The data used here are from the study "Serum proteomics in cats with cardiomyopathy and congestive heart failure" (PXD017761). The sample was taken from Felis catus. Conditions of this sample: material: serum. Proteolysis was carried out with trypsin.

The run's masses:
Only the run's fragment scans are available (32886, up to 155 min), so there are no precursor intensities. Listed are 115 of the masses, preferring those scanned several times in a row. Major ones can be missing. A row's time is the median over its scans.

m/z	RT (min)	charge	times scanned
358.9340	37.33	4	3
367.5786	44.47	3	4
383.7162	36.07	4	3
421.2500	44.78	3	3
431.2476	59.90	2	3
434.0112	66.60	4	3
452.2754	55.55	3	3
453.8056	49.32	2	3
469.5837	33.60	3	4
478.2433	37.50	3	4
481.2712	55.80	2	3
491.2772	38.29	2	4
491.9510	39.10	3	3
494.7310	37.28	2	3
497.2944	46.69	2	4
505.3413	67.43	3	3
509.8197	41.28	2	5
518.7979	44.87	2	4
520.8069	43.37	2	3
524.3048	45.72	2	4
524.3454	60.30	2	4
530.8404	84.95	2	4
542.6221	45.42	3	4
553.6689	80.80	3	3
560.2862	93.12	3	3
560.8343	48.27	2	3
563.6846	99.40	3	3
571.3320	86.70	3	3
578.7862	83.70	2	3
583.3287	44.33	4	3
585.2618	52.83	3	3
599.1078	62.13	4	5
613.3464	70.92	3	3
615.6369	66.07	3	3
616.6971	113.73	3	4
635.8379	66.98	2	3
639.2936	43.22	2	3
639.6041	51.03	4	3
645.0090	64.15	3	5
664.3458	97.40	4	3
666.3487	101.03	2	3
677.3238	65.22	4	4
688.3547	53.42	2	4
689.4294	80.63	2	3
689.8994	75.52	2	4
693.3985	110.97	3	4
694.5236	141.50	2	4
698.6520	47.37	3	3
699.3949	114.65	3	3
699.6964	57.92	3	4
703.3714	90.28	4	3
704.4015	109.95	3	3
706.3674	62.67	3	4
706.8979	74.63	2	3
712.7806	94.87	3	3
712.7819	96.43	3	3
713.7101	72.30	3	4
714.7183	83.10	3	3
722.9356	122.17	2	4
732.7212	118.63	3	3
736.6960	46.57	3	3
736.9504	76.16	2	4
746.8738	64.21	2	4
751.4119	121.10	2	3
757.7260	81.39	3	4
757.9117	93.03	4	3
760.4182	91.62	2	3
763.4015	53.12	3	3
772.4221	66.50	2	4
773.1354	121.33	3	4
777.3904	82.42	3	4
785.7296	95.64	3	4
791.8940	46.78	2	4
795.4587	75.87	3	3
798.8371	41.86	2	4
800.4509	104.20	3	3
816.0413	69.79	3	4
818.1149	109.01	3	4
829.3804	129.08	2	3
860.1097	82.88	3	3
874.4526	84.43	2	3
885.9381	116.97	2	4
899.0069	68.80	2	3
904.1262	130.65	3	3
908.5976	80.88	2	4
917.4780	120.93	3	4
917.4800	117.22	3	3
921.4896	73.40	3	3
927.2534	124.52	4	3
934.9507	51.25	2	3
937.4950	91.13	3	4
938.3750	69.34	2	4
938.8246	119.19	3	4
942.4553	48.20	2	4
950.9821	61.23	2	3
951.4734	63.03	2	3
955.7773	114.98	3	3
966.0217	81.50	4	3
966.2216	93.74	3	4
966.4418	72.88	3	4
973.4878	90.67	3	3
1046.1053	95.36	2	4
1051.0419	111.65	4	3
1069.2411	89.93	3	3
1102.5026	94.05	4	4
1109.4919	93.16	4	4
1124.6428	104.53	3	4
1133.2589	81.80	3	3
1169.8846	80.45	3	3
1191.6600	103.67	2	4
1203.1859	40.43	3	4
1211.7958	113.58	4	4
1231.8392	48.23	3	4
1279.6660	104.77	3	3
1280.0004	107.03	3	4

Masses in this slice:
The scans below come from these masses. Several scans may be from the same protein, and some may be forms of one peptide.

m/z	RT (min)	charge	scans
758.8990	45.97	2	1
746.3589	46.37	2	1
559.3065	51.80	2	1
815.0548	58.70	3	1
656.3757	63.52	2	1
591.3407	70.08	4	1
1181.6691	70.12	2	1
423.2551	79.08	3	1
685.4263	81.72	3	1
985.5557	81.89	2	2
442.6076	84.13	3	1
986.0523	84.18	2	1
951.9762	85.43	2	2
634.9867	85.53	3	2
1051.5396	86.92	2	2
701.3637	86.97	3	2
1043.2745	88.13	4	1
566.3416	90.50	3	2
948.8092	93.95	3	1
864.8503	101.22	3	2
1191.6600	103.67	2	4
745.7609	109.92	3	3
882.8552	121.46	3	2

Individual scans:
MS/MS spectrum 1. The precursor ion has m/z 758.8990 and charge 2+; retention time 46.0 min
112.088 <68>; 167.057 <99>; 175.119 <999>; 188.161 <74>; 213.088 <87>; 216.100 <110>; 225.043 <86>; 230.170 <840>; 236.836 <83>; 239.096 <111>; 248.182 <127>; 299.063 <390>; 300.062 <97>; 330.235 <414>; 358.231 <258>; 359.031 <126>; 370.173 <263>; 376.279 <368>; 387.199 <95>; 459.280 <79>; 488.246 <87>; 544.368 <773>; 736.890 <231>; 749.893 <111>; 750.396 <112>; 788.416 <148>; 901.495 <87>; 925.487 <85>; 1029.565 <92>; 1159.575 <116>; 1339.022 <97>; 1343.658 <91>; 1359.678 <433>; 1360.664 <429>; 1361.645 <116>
Labelled peaks: 175.119 [y1] | 387.199 [y3] | 488.246 [y4] | 1159.575 [y10] | 358.231 [b1] | 459.280 [b2] | 788.416 [b5] | 901.495 [b6] | 1029.565 [b7] | 370.173 [y3-NH3] | 330.235 [a1] | 749.893 [precursor-H2O^2] | 750.396 [precursor-NH3^2] | 112.088 [imm R-NH3] | 230.170 [cleaved tag]
Shortlist:
#1 (+229.16)-QTNTNLQTPDR (very strong, 99%)

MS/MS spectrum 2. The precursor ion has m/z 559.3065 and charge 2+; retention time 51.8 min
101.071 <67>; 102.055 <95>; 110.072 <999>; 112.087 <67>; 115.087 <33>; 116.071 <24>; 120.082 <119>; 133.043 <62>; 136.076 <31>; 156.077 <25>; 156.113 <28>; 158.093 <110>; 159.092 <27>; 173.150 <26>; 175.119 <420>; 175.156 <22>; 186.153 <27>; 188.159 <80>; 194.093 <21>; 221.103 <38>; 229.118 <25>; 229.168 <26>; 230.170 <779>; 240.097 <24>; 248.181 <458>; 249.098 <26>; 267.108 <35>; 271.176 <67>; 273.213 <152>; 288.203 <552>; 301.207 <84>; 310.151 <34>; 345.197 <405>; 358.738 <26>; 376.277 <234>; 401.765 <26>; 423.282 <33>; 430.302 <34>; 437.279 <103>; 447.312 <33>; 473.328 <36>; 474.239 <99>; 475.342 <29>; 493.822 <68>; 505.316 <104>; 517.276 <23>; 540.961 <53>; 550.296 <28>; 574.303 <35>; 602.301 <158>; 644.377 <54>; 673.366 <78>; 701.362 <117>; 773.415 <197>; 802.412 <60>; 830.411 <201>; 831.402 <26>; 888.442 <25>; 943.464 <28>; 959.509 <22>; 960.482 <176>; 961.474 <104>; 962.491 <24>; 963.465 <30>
Labelled peaks: 175.119 [y1] | 288.203 [y2] | 644.377 [y5] | 773.415 [y6] | 345.197 [b1] | 474.239 [b2] | 602.301 [b3] | 701.362 [b4] | 830.411 [b5] | 158.093 [y1-NH3] | 271.176 [y2-NH3] | 574.303 [a3] | 802.412 [a5] | 550.296 [precursor-H2O^2] | 101.071 [imm Q] | 102.055 [imm E] | 112.087 [imm R-NH3] | 230.170 [cleaved tag]
Shortlist:
#1 (+229.16)-N(+0.98)EQVEIR (very strong, 99%)

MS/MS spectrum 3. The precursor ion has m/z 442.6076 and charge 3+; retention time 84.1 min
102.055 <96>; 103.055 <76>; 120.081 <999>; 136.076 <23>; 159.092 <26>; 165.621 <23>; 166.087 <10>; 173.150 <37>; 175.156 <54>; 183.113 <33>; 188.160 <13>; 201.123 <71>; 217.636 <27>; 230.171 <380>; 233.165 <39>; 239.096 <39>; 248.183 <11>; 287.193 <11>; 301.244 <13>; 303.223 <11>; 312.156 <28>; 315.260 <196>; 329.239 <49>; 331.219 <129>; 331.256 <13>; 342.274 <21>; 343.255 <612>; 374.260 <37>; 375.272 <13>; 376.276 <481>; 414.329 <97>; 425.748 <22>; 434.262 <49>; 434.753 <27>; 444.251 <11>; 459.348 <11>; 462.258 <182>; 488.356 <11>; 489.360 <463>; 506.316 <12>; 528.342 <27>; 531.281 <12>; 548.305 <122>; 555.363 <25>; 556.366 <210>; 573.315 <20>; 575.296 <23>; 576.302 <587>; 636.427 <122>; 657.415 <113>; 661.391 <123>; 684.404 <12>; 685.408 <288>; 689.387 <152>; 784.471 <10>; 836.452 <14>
Labelled peaks: 376.276 [y1] | 489.360 [y2] | 636.427 [y3] | 331.219 [b1] | 462.258 [b2] | 576.302 [b3] | 689.387 [b4] | 836.452 [b5] | 444.251 [b2-H2O] | 303.223 [a1] | 434.262 [a2] | 548.305 [a3] | 661.391 [a4] | 120.081 [imm F] | 230.171 [cleaved tag]
Shortlist:
#1 (+229.16)-TMNIFLK(+229.16) with an M+1 precursor (very strong, 99%)

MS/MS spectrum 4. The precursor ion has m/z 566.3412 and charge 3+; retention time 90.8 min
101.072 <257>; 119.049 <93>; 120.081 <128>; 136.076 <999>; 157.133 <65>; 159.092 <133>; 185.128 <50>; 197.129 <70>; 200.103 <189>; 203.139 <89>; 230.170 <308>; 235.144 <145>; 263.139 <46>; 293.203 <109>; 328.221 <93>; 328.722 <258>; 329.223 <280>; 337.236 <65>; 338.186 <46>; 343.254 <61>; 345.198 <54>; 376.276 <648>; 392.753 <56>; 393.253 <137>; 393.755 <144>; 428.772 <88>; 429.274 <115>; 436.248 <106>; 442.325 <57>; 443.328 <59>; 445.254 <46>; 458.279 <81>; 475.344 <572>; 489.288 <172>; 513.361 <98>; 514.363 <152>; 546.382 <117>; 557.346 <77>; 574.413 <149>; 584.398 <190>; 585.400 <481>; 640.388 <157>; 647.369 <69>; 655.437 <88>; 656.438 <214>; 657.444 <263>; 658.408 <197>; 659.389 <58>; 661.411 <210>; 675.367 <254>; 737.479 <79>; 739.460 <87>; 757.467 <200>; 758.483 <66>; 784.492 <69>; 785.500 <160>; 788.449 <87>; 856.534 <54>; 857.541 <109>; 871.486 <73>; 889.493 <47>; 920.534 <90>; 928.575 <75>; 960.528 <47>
Labelled peaks: 376.276 [y1] | 475.344 [y2] | 574.413 [y3] | 737.479 [y4] | 489.288 [b3] | 675.367 [b4] | 788.449 [b5] | 889.493 [b6] | 960.528 [b7] | 871.486 [b6-H2O] | 647.369 [a4] | 136.076 [imm Y] | 159.092 [imm W] | 230.170 [cleaved tag]
Shortlist:
#1 (+229.16)-ASTWLTAYVVK(+229.16) (very strong, 99%)

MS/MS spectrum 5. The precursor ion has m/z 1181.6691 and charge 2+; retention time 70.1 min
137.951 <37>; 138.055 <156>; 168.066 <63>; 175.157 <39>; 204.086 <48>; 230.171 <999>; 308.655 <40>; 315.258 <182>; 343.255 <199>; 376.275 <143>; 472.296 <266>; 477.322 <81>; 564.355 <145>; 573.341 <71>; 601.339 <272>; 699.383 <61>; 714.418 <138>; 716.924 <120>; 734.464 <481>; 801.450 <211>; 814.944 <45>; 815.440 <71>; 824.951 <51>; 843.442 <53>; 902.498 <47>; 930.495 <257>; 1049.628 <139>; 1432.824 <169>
Labelled peaks: 376.275 [y1] | 477.322 [y2] | 564.355 [y3] | 734.464 [y5] | 1432.824 [y9] | 716.924 [y9^2] | 824.951 [y11^2] | 343.255 [b1] | 472.296 [b2] | 601.339 [b3] | 714.418 [b4] | 801.450 [b5] | 930.495 [b6] | 814.944 [b10^2] | 843.442 [b11^2] | 315.258 [a1] | 573.341 [a3] | 902.498 [a6] | 699.383 [internal PEK(+229.16)D] | 230.171 [cleaved tag] | 815.440 [b10^2 13C]
Shortlist:
#1 (+229.16)-IEELSEPEK(+229.16)DGISTK(+229.16) (very strong, 99%)

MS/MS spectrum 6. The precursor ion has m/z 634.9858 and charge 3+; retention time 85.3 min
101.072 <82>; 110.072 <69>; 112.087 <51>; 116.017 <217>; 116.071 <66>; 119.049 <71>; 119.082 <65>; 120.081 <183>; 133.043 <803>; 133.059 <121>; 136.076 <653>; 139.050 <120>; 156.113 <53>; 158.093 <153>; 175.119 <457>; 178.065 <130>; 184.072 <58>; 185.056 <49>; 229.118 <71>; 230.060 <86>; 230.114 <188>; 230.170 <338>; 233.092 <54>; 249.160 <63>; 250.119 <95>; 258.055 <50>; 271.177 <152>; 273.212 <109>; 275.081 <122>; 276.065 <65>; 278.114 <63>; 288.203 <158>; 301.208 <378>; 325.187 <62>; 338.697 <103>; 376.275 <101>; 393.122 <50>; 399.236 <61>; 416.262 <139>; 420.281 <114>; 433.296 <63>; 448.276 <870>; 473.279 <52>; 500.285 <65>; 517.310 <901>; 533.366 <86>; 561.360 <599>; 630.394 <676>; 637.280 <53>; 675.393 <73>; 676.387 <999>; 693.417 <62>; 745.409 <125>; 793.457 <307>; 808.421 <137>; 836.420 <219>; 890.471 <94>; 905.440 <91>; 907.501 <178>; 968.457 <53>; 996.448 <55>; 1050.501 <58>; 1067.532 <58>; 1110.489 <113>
Labelled peaks: 175.119 [y1] | 288.203 [y2] | 416.262 [y3] | 517.310 [y4] | 630.394 [y5] | 793.457 [y6] | 907.501 [y7] | 1067.532 [y8] | 301.208 [b1] | 448.276 [b2] | 561.360 [b3] | 676.387 [b4] | 836.420 [b5] | 996.448 [b6] | 1110.489 [b7] | 158.093 [y1-NH3] | 271.177 [y2-NH3] | 399.236 [y3-NH3] | 500.285 [y4-NH3] | 890.471 [y7-NH3] | 1050.501 [y8-NH3] | 273.212 [a1] | 420.281 [a2] | 533.366 [a3] | 808.421 [a5] | 968.457 [a6] | 229.118 [internal LD] | 230.114 [internal TQ] | 250.119 [internal NY-CO] | 275.081 [internal C(+57.02)N] | 276.065 [internal DC(+57.02)] | 278.114 [internal NY] | 101.072 [imm Q] | 112.087 [imm R-NH3] | 120.081 [imm F] | 133.043 [imm C(cam)] | 136.076 [imm Y] | 230.170 [cleaved tag]
Shortlist:
#1 (+229.16)-AFLDC(+57.02)C(+57.02)NYITQLR (very strong, 99%)

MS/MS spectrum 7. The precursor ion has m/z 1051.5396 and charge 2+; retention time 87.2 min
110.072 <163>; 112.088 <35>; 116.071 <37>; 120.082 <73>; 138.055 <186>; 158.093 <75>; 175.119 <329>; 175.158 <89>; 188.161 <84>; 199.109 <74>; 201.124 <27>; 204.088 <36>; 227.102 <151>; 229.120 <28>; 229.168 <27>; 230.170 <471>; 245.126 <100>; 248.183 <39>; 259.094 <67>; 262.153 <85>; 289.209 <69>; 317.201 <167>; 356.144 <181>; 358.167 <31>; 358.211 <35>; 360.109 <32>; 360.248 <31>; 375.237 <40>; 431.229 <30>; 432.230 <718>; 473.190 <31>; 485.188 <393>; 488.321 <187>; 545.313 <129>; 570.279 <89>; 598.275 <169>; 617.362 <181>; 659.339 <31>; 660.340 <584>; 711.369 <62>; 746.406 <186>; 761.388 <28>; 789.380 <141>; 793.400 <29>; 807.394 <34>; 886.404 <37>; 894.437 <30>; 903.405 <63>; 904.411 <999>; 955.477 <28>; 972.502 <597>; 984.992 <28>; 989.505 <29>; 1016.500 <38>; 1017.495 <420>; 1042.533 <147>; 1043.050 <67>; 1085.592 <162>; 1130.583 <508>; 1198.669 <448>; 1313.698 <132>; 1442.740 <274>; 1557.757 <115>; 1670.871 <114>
Labelled peaks: 175.119 [y1] | 262.153 [y2] | 375.237 [y3] | 488.321 [y4] | 617.362 [y5] | 746.406 [y6] | 972.502 [y8] | 1085.592 [y9] | 1198.669 [y10] | 1313.698 [y11] | 1442.740 [y12] | 1557.757 [y13] | 317.201 [b1] | 432.230 [b2] | 545.313 [b3] | 660.340 [b4] | 789.380 [b5] | 904.411 [b6] | 1017.495 [b7] | 1130.583 [b8] | 158.093 [y1-NH3] | 245.126 [y2-NH3] | 358.211 [y3-NH3] | 955.477 [y8-NH3] | 886.404 [b6-H2O] | 289.209 [a1] | 761.388 [a5] | 989.505 [a7] | 1042.533 [precursor-H2O^2] | 199.109 [internal PE-CO] | 201.124 [internal IS] | 227.102 [internal PE] | 229.120 [internal DL] | 259.094 [internal EE] | 356.144 [internal PEE] | 473.190 [internal DLDE] | 485.188 [internal PEEE] | 598.275 [internal PEEEI] | 112.088 [imm R-NH3] | 230.170 [cleaved tag]
Shortlist:
#1 (+229.16)-SDLDEDIIPEEEIISR (very strong, 99%)

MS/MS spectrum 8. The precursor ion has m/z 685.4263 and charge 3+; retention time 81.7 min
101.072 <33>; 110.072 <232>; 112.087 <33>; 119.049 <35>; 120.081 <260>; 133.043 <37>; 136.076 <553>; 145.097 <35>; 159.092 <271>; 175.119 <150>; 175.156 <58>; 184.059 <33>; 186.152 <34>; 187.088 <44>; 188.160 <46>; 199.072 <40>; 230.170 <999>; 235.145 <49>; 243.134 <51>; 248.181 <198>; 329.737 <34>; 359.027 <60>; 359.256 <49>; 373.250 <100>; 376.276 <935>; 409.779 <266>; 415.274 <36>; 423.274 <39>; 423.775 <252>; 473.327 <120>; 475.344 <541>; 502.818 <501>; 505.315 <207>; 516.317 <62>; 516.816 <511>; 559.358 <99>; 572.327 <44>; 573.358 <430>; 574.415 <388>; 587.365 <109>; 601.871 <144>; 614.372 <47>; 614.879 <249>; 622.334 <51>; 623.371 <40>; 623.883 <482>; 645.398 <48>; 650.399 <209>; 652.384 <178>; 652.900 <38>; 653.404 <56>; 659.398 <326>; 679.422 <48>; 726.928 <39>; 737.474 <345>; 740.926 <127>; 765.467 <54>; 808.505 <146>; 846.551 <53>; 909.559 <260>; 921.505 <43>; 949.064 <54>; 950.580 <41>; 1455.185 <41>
Against scan 4, this peptide measures about 357.26 Da heavier. Recurring here: that scan's y1, y2, y3 and y4. Shifted by that mass: that scan's b3 to 846.551 (b4 here).
Labelled peaks: 376.276 [y1] | 475.344 [y2] | 574.415 [y3] | 737.474 [y4] | 808.505 [y5] | 909.559 [y6] | 329.737 [b2^2] | 373.250 [b3^2] | 846.551 [b4] | 423.775 [b4^2] | 516.816 [b5^2] | 573.358 [b6^2] | 623.883 [b7^2] | 659.398 [b8^2] | 740.926 [b9^2] | 502.818 [y7-H2O^2] | 614.879 [b7-H2O^2] | 650.399 [b8-H2O^2] | 679.422 [precursor-H2O^3] | 136.076 [imm Y] | 159.092 [imm W] | 230.170 [cleaved tag]
Shortlist:
#1 (+229.16)-K(+229.16)ASTWLTAYVVK(+229.16) (very strong, 99%)

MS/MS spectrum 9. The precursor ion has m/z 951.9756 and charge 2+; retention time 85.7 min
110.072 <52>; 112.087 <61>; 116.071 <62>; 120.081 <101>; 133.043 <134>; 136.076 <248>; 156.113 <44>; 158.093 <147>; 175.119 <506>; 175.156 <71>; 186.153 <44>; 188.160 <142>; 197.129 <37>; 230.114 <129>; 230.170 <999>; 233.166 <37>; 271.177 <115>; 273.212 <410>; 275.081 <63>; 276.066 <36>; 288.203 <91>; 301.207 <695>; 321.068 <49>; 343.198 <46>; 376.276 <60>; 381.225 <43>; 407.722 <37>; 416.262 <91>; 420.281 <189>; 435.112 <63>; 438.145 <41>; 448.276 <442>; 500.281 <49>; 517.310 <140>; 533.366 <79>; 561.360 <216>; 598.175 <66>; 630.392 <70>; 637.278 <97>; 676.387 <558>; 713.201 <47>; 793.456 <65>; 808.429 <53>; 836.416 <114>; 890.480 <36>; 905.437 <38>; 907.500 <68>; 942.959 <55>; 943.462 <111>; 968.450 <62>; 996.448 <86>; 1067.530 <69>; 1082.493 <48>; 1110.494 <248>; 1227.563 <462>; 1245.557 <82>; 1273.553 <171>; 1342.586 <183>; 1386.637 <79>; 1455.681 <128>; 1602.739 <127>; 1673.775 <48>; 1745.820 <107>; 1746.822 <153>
The same neutral mass as scan 6, in a different charge state and at about the same time. Shared peaks include that scan's y1, y2, y3, y4, y5, y6, y7 and y8.
Labelled peaks: 175.119 [y1] | 288.203 [y2] | 416.262 [y3] | 517.310 [y4] | 630.392 [y5] | 793.456 [y6] | 907.500 [y7] | 1067.530 [y8] | 1227.563 [y9] | 1342.586 [y10] | 1455.681 [y11] | 1602.739 [y12] | 301.207 [b1] | 448.276 [b2] | 561.360 [b3] | 676.387 [b4] | 836.416 [b5] | 996.448 [b6] | 1110.494 [b7] | 1273.553 [b8] | 1386.637 [b9] | 158.093 [y1-NH3] | 271.177 [y2-NH3] | 500.281 [y4-NH3] | 890.480 [y7-NH3] | 273.212 [a1] | 420.281 [a2] | 533.366 [a3] | 968.450 [a6] | 1082.493 [a7] | 1245.557 [a8] | 943.462 [precursor-NH3^2] | 230.114 [internal TQ] | 275.081 [internal C(+57.02)N] | 276.066 [internal DC(+57.02)] | 321.068 [internal C(+57.02)C(+57.02)] | 343.198 [internal ITQ] | 435.112 [internal C(+57.02)C(+57.02)N] | 438.145 [internal C(+57.02)NY] | 598.175 [internal C(+57.02)C(+57.02)NY] | 112.087 [imm R-NH3] | 120.081 [imm F] | 133.043 [imm C(cam)] | 136.076 [imm Y] | 230.170 [cleaved tag]
Shortlist:
#1 (+229.16)-AFLDC(+57.02)C(+57.02)NYITQLR (very strong, 99%)

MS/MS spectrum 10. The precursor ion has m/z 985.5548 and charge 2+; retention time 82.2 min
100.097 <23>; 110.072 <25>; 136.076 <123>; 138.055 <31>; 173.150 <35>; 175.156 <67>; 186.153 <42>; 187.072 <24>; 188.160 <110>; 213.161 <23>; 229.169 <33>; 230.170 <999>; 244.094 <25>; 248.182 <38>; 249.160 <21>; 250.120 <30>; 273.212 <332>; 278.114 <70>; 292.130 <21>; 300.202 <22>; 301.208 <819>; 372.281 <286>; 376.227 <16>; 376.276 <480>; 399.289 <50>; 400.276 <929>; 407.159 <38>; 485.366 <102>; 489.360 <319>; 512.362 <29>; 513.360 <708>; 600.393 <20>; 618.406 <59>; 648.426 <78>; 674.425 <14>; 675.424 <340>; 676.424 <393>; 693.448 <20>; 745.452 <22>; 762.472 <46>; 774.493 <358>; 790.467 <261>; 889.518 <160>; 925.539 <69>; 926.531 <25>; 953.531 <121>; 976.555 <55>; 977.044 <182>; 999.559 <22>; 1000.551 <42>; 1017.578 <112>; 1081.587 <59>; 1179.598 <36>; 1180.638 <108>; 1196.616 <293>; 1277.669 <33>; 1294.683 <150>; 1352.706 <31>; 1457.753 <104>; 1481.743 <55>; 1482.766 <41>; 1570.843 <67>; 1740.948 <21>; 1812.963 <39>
Labelled peaks: 376.276 [y1] | 489.360 [y2] | 618.406 [y3] | 675.424 [y4] | 774.493 [y5] | 889.518 [y6] | 1017.578 [y7] | 1180.638 [y8] | 1294.683 [y9] | 1457.753 [y10] | 1570.843 [y11] | 301.208 [b1] | 400.276 [b2] | 513.360 [b3] | 676.424 [b4] | 790.467 [b5] | 953.531 [b6] | 1081.587 [b7] | 1196.616 [b8] | 1352.706 [b10] | 1481.743 [b11] | 600.393 [y3-H2O] | 999.559 [y7-H2O] | 1000.551 [y7-NH3] | 1179.598 [b8-NH3] | 1277.669 [b9-H2O] | 273.212 [a1] | 372.281 [a2] | 485.366 [a3] | 648.426 [a4] | 762.472 [a5] | 925.539 [a6] | 976.555 [precursor-H2O^2] | 977.044 [precursor-NH3^2] | 187.072 [internal GE] | 213.161 [internal VL] | 244.094 [internal QD] | 250.120 [internal YN-CO] | 278.114 [internal YN] | 292.130 [internal YQ] | 407.159 [internal YQD] | 136.076 [imm Y] | 230.170 [cleaved tag]
Shortlist:
#1 (+229.16)-AVLYNYQDVGELK(+229.16) (very strong, 99%)

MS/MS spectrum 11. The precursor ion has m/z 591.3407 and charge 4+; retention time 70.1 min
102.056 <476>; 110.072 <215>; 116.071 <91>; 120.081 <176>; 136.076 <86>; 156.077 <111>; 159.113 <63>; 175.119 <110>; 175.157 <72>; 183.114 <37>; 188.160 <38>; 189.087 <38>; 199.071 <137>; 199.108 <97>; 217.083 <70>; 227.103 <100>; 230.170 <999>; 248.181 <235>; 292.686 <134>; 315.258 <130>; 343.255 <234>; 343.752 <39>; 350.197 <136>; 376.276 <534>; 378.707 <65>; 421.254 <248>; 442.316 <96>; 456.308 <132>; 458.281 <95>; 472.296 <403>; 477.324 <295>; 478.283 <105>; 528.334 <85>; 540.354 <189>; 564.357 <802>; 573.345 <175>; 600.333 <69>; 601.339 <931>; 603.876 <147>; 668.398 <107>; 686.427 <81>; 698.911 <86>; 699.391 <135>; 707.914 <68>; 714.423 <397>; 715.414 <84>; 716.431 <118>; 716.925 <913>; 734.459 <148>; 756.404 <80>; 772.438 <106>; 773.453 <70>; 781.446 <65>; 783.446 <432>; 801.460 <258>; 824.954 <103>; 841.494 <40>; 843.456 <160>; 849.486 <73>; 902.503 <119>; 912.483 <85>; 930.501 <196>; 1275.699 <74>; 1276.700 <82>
Same neutral mass as scan 5, in a different charge state and at about the same time. Shared peaks include that scan's b6, b11^2, y1, y2, y3, y5, y9^2 and y11^2.
Labelled peaks: 376.276 [y1] | 477.324 [y2] | 564.357 [y3] | 734.459 [y5] | 849.486 [y6] | 603.876 [y7^2] | 668.398 [y8^2] | 716.925 [y9^2] | 478.283 [y9^3] | 781.446 [y10^2] | 824.954 [y11^2] | 343.255 [b1] | 472.296 [b2] | 601.339 [b3] | 714.423 [b4] | 801.460 [b5] | 930.501 [b6] | 843.456 [b11^2] | 707.914 [y9-H2O^2] | 772.438 [y10-H2O^2] | 783.446 [b5-H2O] | 912.483 [b6-H2O] | 315.258 [a1] | 573.345 [a3] | 686.427 [a4] | 902.503 [a6] | 189.087 [internal ST] | 199.071 [internal SE-H2O] | 199.108 [internal EP-CO] | 217.083 [internal SE] | 227.103 [internal EP] | 699.391 [internal PEK(+229.16)D] | 756.404 [internal PEK(+229.16)DG] | 102.056 [imm E] | 230.170 [cleaved tag]
Shortlist:
#1 (+229.16)-IEELSEPEK(+229.16)DGISTK(+229.16) (very strong, 99%)

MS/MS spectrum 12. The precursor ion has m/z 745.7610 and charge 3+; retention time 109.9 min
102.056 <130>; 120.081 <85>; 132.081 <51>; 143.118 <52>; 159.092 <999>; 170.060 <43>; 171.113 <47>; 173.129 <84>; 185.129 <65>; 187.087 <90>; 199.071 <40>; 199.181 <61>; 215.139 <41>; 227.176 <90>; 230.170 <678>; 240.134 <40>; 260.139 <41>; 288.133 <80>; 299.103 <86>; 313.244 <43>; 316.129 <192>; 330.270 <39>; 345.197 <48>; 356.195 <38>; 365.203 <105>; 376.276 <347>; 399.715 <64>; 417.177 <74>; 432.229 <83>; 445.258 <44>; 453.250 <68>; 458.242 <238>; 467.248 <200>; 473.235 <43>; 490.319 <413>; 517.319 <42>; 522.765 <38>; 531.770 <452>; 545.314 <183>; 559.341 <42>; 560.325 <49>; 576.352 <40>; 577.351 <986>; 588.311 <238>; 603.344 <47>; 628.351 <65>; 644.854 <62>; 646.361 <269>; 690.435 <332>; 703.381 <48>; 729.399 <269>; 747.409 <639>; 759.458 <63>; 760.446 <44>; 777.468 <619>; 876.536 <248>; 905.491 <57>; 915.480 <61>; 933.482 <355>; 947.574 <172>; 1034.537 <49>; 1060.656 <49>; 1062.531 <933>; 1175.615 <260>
Labelled peaks: 376.276 [y1] | 490.319 [y2] | 577.351 [y3] | 690.435 [y4] | 777.468 [y5] | 876.536 [y6] | 947.574 [y7] | 1060.656 [y8] | 345.197 [b1] | 432.229 [b2] | 545.314 [b3] | 646.361 [b4] | 747.409 [b5] | 933.482 [b6] | 1062.531 [b7] | 1175.615 [b8] | 559.341 [y3-H2O] | 560.325 [y3-NH3] | 759.458 [y5-H2O] | 760.446 [y5-NH3] | 628.351 [b4-H2O] | 729.399 [b5-H2O] | 915.480 [b6-H2O] | 517.319 [a3] | 905.491 [a6] | 1034.537 [a7] | 143.118 [internal AV-CO] | 171.113 [internal AV] | 185.129 [internal LA] | 199.181 [internal IL-CO] | 215.139 [internal IT] | 227.176 [internal IL] | 260.139 [internal TW-CO] | 288.133 [internal TW] | 316.129 [internal WE] | 417.177 [internal TWE] | 102.056 [imm E] | 159.092 [imm W] | 230.170 [cleaved tag]
Shortlist:
#1 (+229.16)-DSITTWEILAVSLSNK(+229.16) (very strong, 99%)

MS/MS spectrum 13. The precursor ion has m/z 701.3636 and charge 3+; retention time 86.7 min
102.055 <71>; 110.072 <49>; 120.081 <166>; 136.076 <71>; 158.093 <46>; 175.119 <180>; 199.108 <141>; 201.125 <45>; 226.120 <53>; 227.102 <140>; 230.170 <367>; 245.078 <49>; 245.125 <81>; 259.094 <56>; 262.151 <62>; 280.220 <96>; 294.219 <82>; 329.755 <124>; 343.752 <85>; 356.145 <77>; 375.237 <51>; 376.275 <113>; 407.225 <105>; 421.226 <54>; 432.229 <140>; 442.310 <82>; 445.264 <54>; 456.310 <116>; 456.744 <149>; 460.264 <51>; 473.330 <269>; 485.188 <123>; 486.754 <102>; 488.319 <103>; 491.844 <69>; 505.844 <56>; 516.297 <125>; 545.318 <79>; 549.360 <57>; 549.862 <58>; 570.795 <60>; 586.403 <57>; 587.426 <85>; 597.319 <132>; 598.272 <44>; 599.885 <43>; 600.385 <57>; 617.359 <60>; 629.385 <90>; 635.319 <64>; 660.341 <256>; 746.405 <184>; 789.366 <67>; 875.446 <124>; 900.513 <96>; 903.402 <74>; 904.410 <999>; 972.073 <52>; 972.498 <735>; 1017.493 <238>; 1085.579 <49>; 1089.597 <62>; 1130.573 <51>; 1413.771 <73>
The same neutral mass as scan 7, in a different charge state and at about the same time. The peaks in common include that scan's y1, y2, y3, y4, y5, y6, y8 and y9.
Labelled peaks: 175.119 [y1] | 262.151 [y2] | 375.237 [y3] | 488.319 [y4] | 617.359 [y5] | 746.405 [y6] | 875.446 [y7] | 972.498 [y8] | 486.754 [y8^2] | 1085.579 [y9] | 432.229 [b2] | 545.318 [b3] | 660.341 [b4] | 904.410 [b6] | 1017.493 [b7] | 1130.573 [b8] | 158.093 [y1-NH3] | 245.125 [y2-NH3] | 199.108 [internal PE-CO] | 201.125 [internal IS] | 227.102 [internal PE] | 245.078 [internal DE] | 259.094 [internal EE] | 356.145 [internal PEE] | 485.188 [internal PEEE] | 598.272 [internal PEEEI] | 102.055 [imm E] | 230.170 [cleaved tag]
Shortlist:
#1 (+229.16)-SDLDEDIIPEEEIISR (very strong, 99%)

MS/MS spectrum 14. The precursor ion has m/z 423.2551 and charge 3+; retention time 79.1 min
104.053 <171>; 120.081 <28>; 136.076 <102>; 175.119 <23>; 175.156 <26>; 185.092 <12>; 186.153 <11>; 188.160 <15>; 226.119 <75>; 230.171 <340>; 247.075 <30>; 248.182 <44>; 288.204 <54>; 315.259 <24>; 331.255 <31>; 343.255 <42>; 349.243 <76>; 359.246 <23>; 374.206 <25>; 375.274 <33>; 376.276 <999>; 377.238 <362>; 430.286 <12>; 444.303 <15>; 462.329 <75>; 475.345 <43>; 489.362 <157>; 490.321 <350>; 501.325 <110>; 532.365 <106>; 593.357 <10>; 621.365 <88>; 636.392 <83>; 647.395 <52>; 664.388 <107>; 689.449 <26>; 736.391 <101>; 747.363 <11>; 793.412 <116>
Labelled peaks: 376.276 [y1] | 475.345 [y2] | 532.365 [y3] | 647.395 [y4] | 377.238 [b1] | 490.321 [b2] | 621.365 [b3] | 736.391 [b4] | 793.412 [b5] | 359.246 [y1-NH3] | 349.243 [a1] | 462.329 [a2] | 247.075 [internal MD] | 104.053 [imm M] | 120.081 [imm F] | 230.171 [cleaved tag]
Shortlist:
#1 (+229.16)-FIMDGVK(+229.16) (very strong, 99%)

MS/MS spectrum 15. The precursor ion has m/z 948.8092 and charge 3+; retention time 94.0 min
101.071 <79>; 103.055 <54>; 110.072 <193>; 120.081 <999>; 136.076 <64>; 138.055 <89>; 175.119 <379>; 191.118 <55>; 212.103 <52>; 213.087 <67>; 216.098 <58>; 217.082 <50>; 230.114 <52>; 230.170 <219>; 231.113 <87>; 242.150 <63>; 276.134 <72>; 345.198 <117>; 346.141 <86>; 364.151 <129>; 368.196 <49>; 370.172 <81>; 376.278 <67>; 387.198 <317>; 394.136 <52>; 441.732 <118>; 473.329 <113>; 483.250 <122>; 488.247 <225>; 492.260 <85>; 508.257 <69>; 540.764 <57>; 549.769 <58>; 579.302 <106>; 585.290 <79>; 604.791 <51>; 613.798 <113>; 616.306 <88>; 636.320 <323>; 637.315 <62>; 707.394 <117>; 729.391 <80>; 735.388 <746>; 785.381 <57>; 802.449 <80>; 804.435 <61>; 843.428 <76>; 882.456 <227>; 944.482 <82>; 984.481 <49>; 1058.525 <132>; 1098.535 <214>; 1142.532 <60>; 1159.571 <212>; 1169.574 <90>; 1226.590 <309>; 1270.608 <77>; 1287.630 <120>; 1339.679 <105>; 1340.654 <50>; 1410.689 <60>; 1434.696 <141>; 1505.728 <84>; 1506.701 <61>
Against scan 1, the neutral mass is about 1327.62 Da heavier. Recurring here: scan 1's y1, y3, y4 and y10.
Labelled peaks: 175.119 [y1] | 387.198 [y3] | 488.247 [y4] | 616.306 [y5] | 729.391 [y6] | 843.428 [y7] | 944.482 [y8] | 1058.525 [y9] | 1159.571 [y10] | 1287.630 [y11] | 1434.696 [y12] | 1505.728 [y13] | 345.198 [b1] | 508.257 [b2] | 579.302 [b3] | 636.320 [b4] | 735.388 [b5] | 882.456 [b6] | 1098.535 [b8] | 1169.574 [b9] | 1226.590 [b10] | 1339.679 [b11] | 370.172 [y3-NH3] | 1270.608 [y11-NH3] | 707.394 [a5] | 212.103 [internal QT-H2O] | 213.087 [internal PD] | 216.098 [internal TN] | 217.082 [internal TD] | 230.114 [internal QT] | 242.150 [internal LQ] | 276.134 [internal FQ] | 346.141 [internal FTD-H2O] | 364.151 [internal FTD] | 101.071 [imm Q] | 120.081 [imm F] | 136.076 [imm Y] | 230.170 [cleaved tag]
Shortlist:
#1 (+229.16)-DYAGVFTDAGLAFQTNTNLQTPDR (very strong, 99%)

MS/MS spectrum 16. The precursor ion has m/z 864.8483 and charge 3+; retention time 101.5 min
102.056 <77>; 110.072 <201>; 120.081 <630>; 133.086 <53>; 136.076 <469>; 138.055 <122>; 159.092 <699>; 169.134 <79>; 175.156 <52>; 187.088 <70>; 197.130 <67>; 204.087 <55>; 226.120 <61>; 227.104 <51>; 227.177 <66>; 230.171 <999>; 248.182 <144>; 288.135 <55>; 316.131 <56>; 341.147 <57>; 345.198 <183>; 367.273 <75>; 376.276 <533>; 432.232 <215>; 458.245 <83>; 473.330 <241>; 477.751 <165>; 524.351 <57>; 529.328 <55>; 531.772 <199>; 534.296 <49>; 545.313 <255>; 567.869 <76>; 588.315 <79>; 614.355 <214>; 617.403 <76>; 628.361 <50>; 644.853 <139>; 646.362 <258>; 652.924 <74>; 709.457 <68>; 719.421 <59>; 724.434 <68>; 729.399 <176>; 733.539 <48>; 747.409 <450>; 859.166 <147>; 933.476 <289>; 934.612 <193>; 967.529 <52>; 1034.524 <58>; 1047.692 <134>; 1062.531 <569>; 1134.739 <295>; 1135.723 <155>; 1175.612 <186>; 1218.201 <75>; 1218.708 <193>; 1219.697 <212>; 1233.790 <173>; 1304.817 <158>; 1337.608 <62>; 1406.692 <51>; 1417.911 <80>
Relative to scan 12, the neutral mass is about 357.26 Da heavier. Recurring here: scan 12's b2, b3, b4, b5, b6, b7, b8 and y1. Shifted by that mass: scan 12's y3 to 934.612 (y4 here), y4 to 1047.692 (y5 here), y5 to 1134.739 (y6 here), y6 to 1233.790 (y7 here), y7 to 1304.817 (y8 here).
Labelled peaks: 376.276 [y1] | 733.539 [y2] | 367.273 [y2^2] | 934.612 [y4] | 1047.692 [y5] | 524.351 [y5^2] | 1134.739 [y6] | 567.869 [y6^2] | 1233.790 [y7] | 617.403 [y7^2] | 1304.817 [y8] | 652.924 [y8^2] | 1417.911 [y9] | 709.457 [y9^2] | 345.198 [b1] | 432.232 [b2] | 545.313 [b3] | 646.362 [b4] | 747.409 [b5] | 933.476 [b6] | 1062.531 [b7] | 1175.612 [b8] | 628.361 [b4-H2O] | 729.399 [b5-H2O] | 859.166 [precursor-NH3^3] | 227.177 [internal IL] | 288.135 [internal TW] | 316.131 [internal WE] | 102.056 [imm E] | 159.092 [imm W] | 230.171 [cleaved tag]
Shortlist:
#1 (+229.16)-DSITTWEILAVSLSNK(+229.16)K(+229.16) (very strong, 99%)

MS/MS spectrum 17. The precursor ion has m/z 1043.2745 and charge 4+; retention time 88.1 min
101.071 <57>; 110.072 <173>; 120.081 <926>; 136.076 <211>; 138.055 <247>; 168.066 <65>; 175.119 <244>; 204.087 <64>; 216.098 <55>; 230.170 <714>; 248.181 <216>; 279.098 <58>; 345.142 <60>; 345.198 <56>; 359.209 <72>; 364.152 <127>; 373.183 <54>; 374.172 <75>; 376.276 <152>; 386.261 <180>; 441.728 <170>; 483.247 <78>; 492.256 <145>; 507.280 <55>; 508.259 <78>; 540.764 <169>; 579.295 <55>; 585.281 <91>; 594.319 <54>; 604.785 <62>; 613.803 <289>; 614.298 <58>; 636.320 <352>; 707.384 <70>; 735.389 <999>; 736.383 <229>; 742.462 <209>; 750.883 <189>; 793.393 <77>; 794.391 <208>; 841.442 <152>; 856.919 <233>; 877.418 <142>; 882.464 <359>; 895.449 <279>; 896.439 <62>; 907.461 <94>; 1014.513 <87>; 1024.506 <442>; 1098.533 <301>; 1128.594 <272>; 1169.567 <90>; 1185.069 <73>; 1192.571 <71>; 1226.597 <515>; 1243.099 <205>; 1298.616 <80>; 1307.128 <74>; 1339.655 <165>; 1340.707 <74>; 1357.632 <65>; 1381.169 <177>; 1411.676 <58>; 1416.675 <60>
Relative to scan 15, this peptide measures about 1325.66 Da heavier. Shared peaks include scan 15's b3, b4, b5, b6, b8, b9, b10 and b11.
Labelled peaks: 742.462 [y5] | 1128.594 [y8] | 750.883 [y11^2] | 856.919 [y13^2] | 907.461 [y14^2] | 1192.571 [y19^2] | 1243.099 [y20^2] | 1307.128 [y21^2] | 345.198 [b1] | 508.259 [b2] | 579.295 [b3] | 636.320 [b4] | 735.389 [b5] | 882.464 [b6] | 1098.533 [b8] | 1169.567 [b9] | 1226.597 [b10] | 1339.655 [b11] | 1014.513 [y7-NH3] | 613.803 [y9-NH3^2] | 1298.616 [y21-NH3^2] | 216.098 [internal TN] | 345.142 [internal TDAG] | 364.152 [internal FTD] | 373.183 [internal DRT] | 841.442 [internal PEC(+57.02)PK(+229.16)] | 101.071 [imm Q] | 120.081 [imm F] | 136.076 [imm Y] | 230.170 [cleaved tag]
Shortlist:
#1 (+229.16)-DYAGVFTDAGLAFQTNTNLQTPDRTDPEC(+57.02)PK(+229.16)PAT (very strong, 99%)

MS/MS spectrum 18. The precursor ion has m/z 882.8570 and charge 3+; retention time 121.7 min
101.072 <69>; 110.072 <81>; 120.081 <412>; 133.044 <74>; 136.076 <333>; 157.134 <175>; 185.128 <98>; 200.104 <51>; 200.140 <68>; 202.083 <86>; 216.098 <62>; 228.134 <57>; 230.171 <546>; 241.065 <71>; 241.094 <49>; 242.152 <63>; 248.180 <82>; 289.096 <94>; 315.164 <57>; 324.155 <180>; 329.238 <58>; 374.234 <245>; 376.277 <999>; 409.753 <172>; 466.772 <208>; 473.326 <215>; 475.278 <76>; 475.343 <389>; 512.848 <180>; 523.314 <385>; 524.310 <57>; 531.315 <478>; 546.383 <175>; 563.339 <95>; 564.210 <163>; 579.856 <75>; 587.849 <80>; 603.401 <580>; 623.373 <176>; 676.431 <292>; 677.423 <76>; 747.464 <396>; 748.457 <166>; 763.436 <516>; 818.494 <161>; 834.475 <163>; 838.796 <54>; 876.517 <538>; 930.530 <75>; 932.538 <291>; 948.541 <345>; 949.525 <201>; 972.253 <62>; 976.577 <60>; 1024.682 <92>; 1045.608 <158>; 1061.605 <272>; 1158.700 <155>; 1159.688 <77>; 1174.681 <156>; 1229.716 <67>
Labelled peaks: 376.277 [y1] | 475.343 [y2] | 546.383 [y3] | 603.401 [y4] | 763.436 [y5] | 876.517 [y6] | 329.238 [b1] | 563.339 [b3] | 676.431 [b4] | 747.464 [b5] | 818.494 [b6] | 932.538 [b7] | 1045.608 [b8] | 1158.700 [b9] | 157.134 [internal LA-CO] | 185.128 [internal LA] | 200.140 [internal NL-CO] | 202.083 [internal NS] | 216.098 [internal SQ] | 228.134 [internal NL] | 289.096 [internal C(+57.02)GA] | 315.164 [internal INS] | 101.072 [imm Q] | 120.081 [imm F] | 133.044 [imm C(cam)] | 230.171 [cleaved tag]
Shortlist:
#1 (+229.16)-VFSLAANLIAINSQVLC(+57.02)GAVK(+229.16) (very strong, 99%)

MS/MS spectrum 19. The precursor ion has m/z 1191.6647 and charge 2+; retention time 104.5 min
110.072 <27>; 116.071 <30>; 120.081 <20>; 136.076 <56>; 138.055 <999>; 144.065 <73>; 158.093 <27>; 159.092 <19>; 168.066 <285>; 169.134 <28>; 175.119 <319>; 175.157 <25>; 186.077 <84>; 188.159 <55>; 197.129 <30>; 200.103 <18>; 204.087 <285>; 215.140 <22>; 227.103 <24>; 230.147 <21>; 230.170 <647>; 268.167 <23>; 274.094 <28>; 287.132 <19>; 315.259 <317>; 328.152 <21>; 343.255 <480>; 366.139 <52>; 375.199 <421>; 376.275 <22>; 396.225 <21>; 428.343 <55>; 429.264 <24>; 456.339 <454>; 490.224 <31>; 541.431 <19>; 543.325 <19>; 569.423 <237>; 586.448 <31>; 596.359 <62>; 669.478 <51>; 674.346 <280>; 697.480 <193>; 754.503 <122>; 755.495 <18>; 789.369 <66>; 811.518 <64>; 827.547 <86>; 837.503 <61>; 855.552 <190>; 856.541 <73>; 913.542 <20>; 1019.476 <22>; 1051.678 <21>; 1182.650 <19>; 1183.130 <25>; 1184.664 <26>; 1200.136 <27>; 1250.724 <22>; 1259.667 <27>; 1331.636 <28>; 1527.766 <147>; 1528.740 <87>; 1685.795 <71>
Labelled peaks: 175.119 [y1] | 375.199 [y3] | 490.224 [y4] | 674.346 [y6] | 789.369 [y7] | 1019.476 [y9] | 1331.636 [y12] | 1527.766 [y14] | 343.255 [b1] | 456.339 [b2] | 569.423 [b3] | 697.480 [b4] | 754.503 [b5] | 855.552 [b6] | 1051.678 [b8] | 158.093 [y1-NH3] | 287.132 [y2-NH3] | 315.259 [a1] | 428.343 [a2] | 541.431 [a3] | 1182.650 [precursor-H2O^2] | 169.134 [internal PV-CO] | 197.129 [internal PV] | 200.103 [internal AQ] | 215.140 [internal LT] | 268.167 [internal PVA] | 396.225 [internal PVAQ] | 230.170 [cleaved tag]
Shortlist:
#1 (+229.16)-ILLQGTPVAQLTEDAIDAER (very strong, 99%)

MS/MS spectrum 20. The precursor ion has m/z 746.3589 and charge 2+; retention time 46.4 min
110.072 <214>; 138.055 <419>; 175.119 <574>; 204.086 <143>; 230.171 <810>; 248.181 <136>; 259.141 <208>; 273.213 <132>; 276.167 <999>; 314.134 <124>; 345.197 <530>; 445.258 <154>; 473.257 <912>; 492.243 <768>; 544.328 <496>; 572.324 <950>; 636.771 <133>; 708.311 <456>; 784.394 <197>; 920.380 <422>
Labelled peaks: 175.119 [y1] | 276.167 [y2] | 492.243 [y4] | 708.311 [y6] | 345.197 [b1] | 473.257 [b2] | 572.324 [b3] | 784.394 [b5] | 259.141 [y2-NH3] | 445.258 [a2] | 544.328 [a3] | 314.134 [internal PDT] | 230.171 [cleaved tag]
Shortlist:
#1 (+229.16)-DQVPDTDSETR (very strong, 99%)

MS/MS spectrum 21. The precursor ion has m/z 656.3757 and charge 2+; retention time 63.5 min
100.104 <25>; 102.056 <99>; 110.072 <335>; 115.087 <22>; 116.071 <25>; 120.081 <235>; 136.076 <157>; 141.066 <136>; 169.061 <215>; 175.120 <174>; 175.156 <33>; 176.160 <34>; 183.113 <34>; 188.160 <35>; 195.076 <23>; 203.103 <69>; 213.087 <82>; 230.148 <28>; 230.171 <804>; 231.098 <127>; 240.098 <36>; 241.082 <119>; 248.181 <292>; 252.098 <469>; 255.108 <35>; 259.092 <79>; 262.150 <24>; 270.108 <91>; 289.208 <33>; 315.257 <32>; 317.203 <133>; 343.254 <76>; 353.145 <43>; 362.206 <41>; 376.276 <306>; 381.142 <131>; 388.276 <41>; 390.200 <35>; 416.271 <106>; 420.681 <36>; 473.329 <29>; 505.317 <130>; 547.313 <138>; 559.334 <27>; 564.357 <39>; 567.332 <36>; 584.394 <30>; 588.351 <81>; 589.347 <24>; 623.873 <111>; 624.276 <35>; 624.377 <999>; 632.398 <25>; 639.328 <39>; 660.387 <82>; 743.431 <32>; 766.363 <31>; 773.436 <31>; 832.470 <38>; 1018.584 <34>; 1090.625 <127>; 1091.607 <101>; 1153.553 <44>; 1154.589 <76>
Labelled peaks: 376.276 [y1] | 505.317 [y2] | 317.203 [b1] | 416.271 [b2] | 547.313 [b3] | 660.387 [b4] | 588.351 [y3-CH4SO] | 743.431 [b5-CH4SO] | 289.208 [a1] | 388.276 [a2] | 632.398 [a4] | 624.377 [precursor-CH4SO^2] | 102.056 [imm E] | 230.171 [cleaved tag]
Shortlist:
#1 (+229.16)-SVMLM(+15.99)EK(+229.16) (strong, 90%)

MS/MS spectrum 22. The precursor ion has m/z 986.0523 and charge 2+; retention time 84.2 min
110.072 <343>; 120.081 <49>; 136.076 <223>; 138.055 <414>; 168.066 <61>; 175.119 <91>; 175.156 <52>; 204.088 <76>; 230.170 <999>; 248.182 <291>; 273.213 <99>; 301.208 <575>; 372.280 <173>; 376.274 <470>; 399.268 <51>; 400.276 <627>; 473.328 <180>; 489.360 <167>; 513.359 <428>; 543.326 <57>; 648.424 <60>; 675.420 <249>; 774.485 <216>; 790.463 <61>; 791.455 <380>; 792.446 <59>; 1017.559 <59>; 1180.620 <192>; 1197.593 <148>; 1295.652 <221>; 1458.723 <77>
Against scan 10, this peptide measures about 0.99 Da heavier. Recurring here: scan 10's b2, b3, y1, y2, y4, y5, y7 and y8. Shifted by that mass: scan 10's b5 to 791.455, b8 to 1197.593, y9 to 1295.652, y10 to 1458.723.
Labelled peaks: 376.274 [y1] | 489.360 [y2] | 675.420 [y4] | 774.485 [y5] | 1017.559 [y7] | 1180.620 [y8] | 1295.652 [y9] | 1458.723 [y10] | 301.208 [b1] | 400.276 [b2] | 513.359 [b3] | 791.455 [b5] | 1197.593 [b8] | 273.213 [a1] | 372.280 [a2] | 136.076 [imm Y] | 230.170 [cleaved tag]
Shortlist:
#1 (+229.16)-AVLYN(+0.98)YQDVGELK(+229.16) (very strong, 98%)

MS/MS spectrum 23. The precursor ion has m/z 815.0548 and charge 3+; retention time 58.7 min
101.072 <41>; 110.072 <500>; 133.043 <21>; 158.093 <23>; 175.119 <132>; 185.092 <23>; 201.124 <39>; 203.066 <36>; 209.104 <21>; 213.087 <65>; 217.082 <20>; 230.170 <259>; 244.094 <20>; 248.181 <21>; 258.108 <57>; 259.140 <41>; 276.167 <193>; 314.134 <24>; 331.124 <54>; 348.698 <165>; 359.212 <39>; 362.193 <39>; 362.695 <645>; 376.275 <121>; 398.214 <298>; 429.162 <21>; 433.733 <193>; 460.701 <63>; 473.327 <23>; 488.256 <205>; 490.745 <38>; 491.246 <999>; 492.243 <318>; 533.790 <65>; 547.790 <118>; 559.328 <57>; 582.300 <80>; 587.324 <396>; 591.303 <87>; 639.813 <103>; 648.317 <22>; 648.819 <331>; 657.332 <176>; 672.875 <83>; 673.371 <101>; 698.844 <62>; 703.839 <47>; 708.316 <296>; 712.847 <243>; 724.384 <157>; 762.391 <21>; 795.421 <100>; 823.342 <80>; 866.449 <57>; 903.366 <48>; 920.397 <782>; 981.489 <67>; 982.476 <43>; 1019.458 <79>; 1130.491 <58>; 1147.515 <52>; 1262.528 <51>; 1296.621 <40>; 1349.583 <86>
Against scan 20, the neutral mass is about 951.44 Da heavier. The peaks in common include that scan's y1, y2, y4 and y6. Shifted by that mass: scan 20's b1 to 1296.621 (b10 here).
Labelled peaks: 175.119 [y1] | 276.167 [y2] | 492.243 [y4] | 708.316 [y6] | 823.342 [y7] | 920.397 [y8] | 460.701 [y8^2] | 1019.458 [y9] | 1147.515 [y10] | 1349.583 [y12] | 359.212 [b1] | 488.256 [b2] | 587.324 [b3] | 724.384 [b4] | 362.695 [b4^2] | 795.421 [b5] | 398.214 [b5^2] | 866.449 [b6] | 433.733 [b6^2] | 981.489 [b7] | 491.246 [b7^2] | 547.790 [b8^2] | 591.303 [b9^2] | 1296.621 [b10] | 648.819 [b10^2] | 712.847 [b11^2] | 158.093 [y1-NH3] | 259.140 [y2-NH3] | 903.366 [y8-NH3] | 1130.491 [y10-NH3] | 582.300 [b9-H2O^2] | 639.813 [b10-H2O^2] | 703.839 [b11-H2O^2] | 559.328 [a3] | 185.092 [internal PD-CO] | 201.124 [internal LS] | 203.066 [internal SD] | 209.104 [internal HA] | 213.087 [internal PD] | 217.082 [internal DT] | 244.094 [internal DQ] | 258.108 [internal AAD] | 314.134 [internal PDT] | 331.124 [internal SDQ] | 429.162 [internal PDTD] | 101.072 [imm Q] | 110.072 [imm H] | 230.170 [cleaved tag]
Shortlist:
#1 (+229.16)-EEVHAADLSDQVPDTDSETR (very strong, 99%)

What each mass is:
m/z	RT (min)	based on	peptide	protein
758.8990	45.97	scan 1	(+229.16)-QTNTNLQTPDR	Complement C3 (A0ABI8ASN1)
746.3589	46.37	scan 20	(+229.16)-DQVPDTDSETR	Complement C3 (A0ABI8ASN1)
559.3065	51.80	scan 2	(+229.16)-N(+0.98)EQVEIR	Complement C3 (A0ABI8ASN1)
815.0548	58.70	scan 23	(+229.16)-EEVHAADLSDQVPDTDSETR	Complement C3 (A0ABI8ASN1)
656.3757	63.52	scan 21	(+229.16)-SVMLM(+15.99)EK(+229.16)	Complement C3 (A0ABI8ASN1)
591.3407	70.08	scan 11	(+229.16)-IEELSEPEK(+229.16)DGISTK(+229.16)	Complement C3 (A0ABI8ASN1)
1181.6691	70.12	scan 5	(+229.16)-IEELSEPEK(+229.16)DGISTK(+229.16)	Complement C3 (A0ABI8ASN1)
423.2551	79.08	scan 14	(+229.16)-FIMDGVK(+229.16)	Complement C3 (A0ABI8ASN1)
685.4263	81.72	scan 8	(+229.16)-K(+229.16)ASTWLTAYVVK(+229.16)	Complement C3 (A0ABI8ASN1)
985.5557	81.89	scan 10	(+229.16)-AVLYNYQDVGELK(+229.16)	Complement C3 (A0ABI8ASN1)
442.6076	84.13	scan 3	(+229.16)-TMNIFLK(+229.16) with an M+1 precursor	Complement C3 (A0ABI8ASN1)
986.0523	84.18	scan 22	(+229.16)-AVLYN(+0.98)YQDVGELK(+229.16)	Complement C3 (A0ABI8ASN1)
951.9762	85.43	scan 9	(+229.16)-AFLDC(+57.02)C(+57.02)NYITQLR	Complement C3 (A0ABI8ASN1)
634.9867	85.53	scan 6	(+229.16)-AFLDC(+57.02)C(+57.02)NYITQLR	Complement C3 (A0ABI8ASN1)
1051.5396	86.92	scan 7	(+229.16)-SDLDEDIIPEEEIISR	Complement C3 (A0ABI8ASN1)
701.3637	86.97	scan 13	(+229.16)-SDLDEDIIPEEEIISR	Complement C3 (A0ABI8ASN1)
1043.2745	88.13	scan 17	(+229.16)-DYAGVFTDAGLAFQTNTNLQTPDRTDPEC(+57.02)PK(+229.16)PAT	Complement C3 (A0ABI8ASN1)
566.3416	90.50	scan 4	(+229.16)-ASTWLTAYVVK(+229.16)	Complement C3 (A0ABI8ASN1)
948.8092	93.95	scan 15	(+229.16)-DYAGVFTDAGLAFQTNTNLQTPDR	Complement C3 (A0ABI8ASN1)
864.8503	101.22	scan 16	(+229.16)-DSITTWEILAVSLSNK(+229.16)K(+229.16)	Complement C3 (A0ABI8ASN1)
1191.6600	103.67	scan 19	(+229.16)-ILLQGTPVAQLTEDAIDAER	Complement C3 (A0ABI8ASN1)
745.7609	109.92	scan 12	(+229.16)-DSITTWEILAVSLSNK(+229.16)	Complement C3 (A0ABI8ASN1)
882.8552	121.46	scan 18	(+229.16)-VFSLAANLIAINSQVLC(+57.02)GAVK(+229.16)	Complement C3 (A0ABI8ASN1)

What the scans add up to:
- Scans 1, 2, 3, 4, 5, 6, 7, 8, 9, 10, 11, 12, 13, 14, 15, 16, 17, 18, 19, 20, 21, 22 and 23: 19 peptides of Complement C3 (C3, A0ABI8ASN1). These scans cover residues 635-668, 673-679, 724-736, 750-765, 776-814, 843-862, 921-927, 961-1000 and 1074-1106 of its 1741 residues.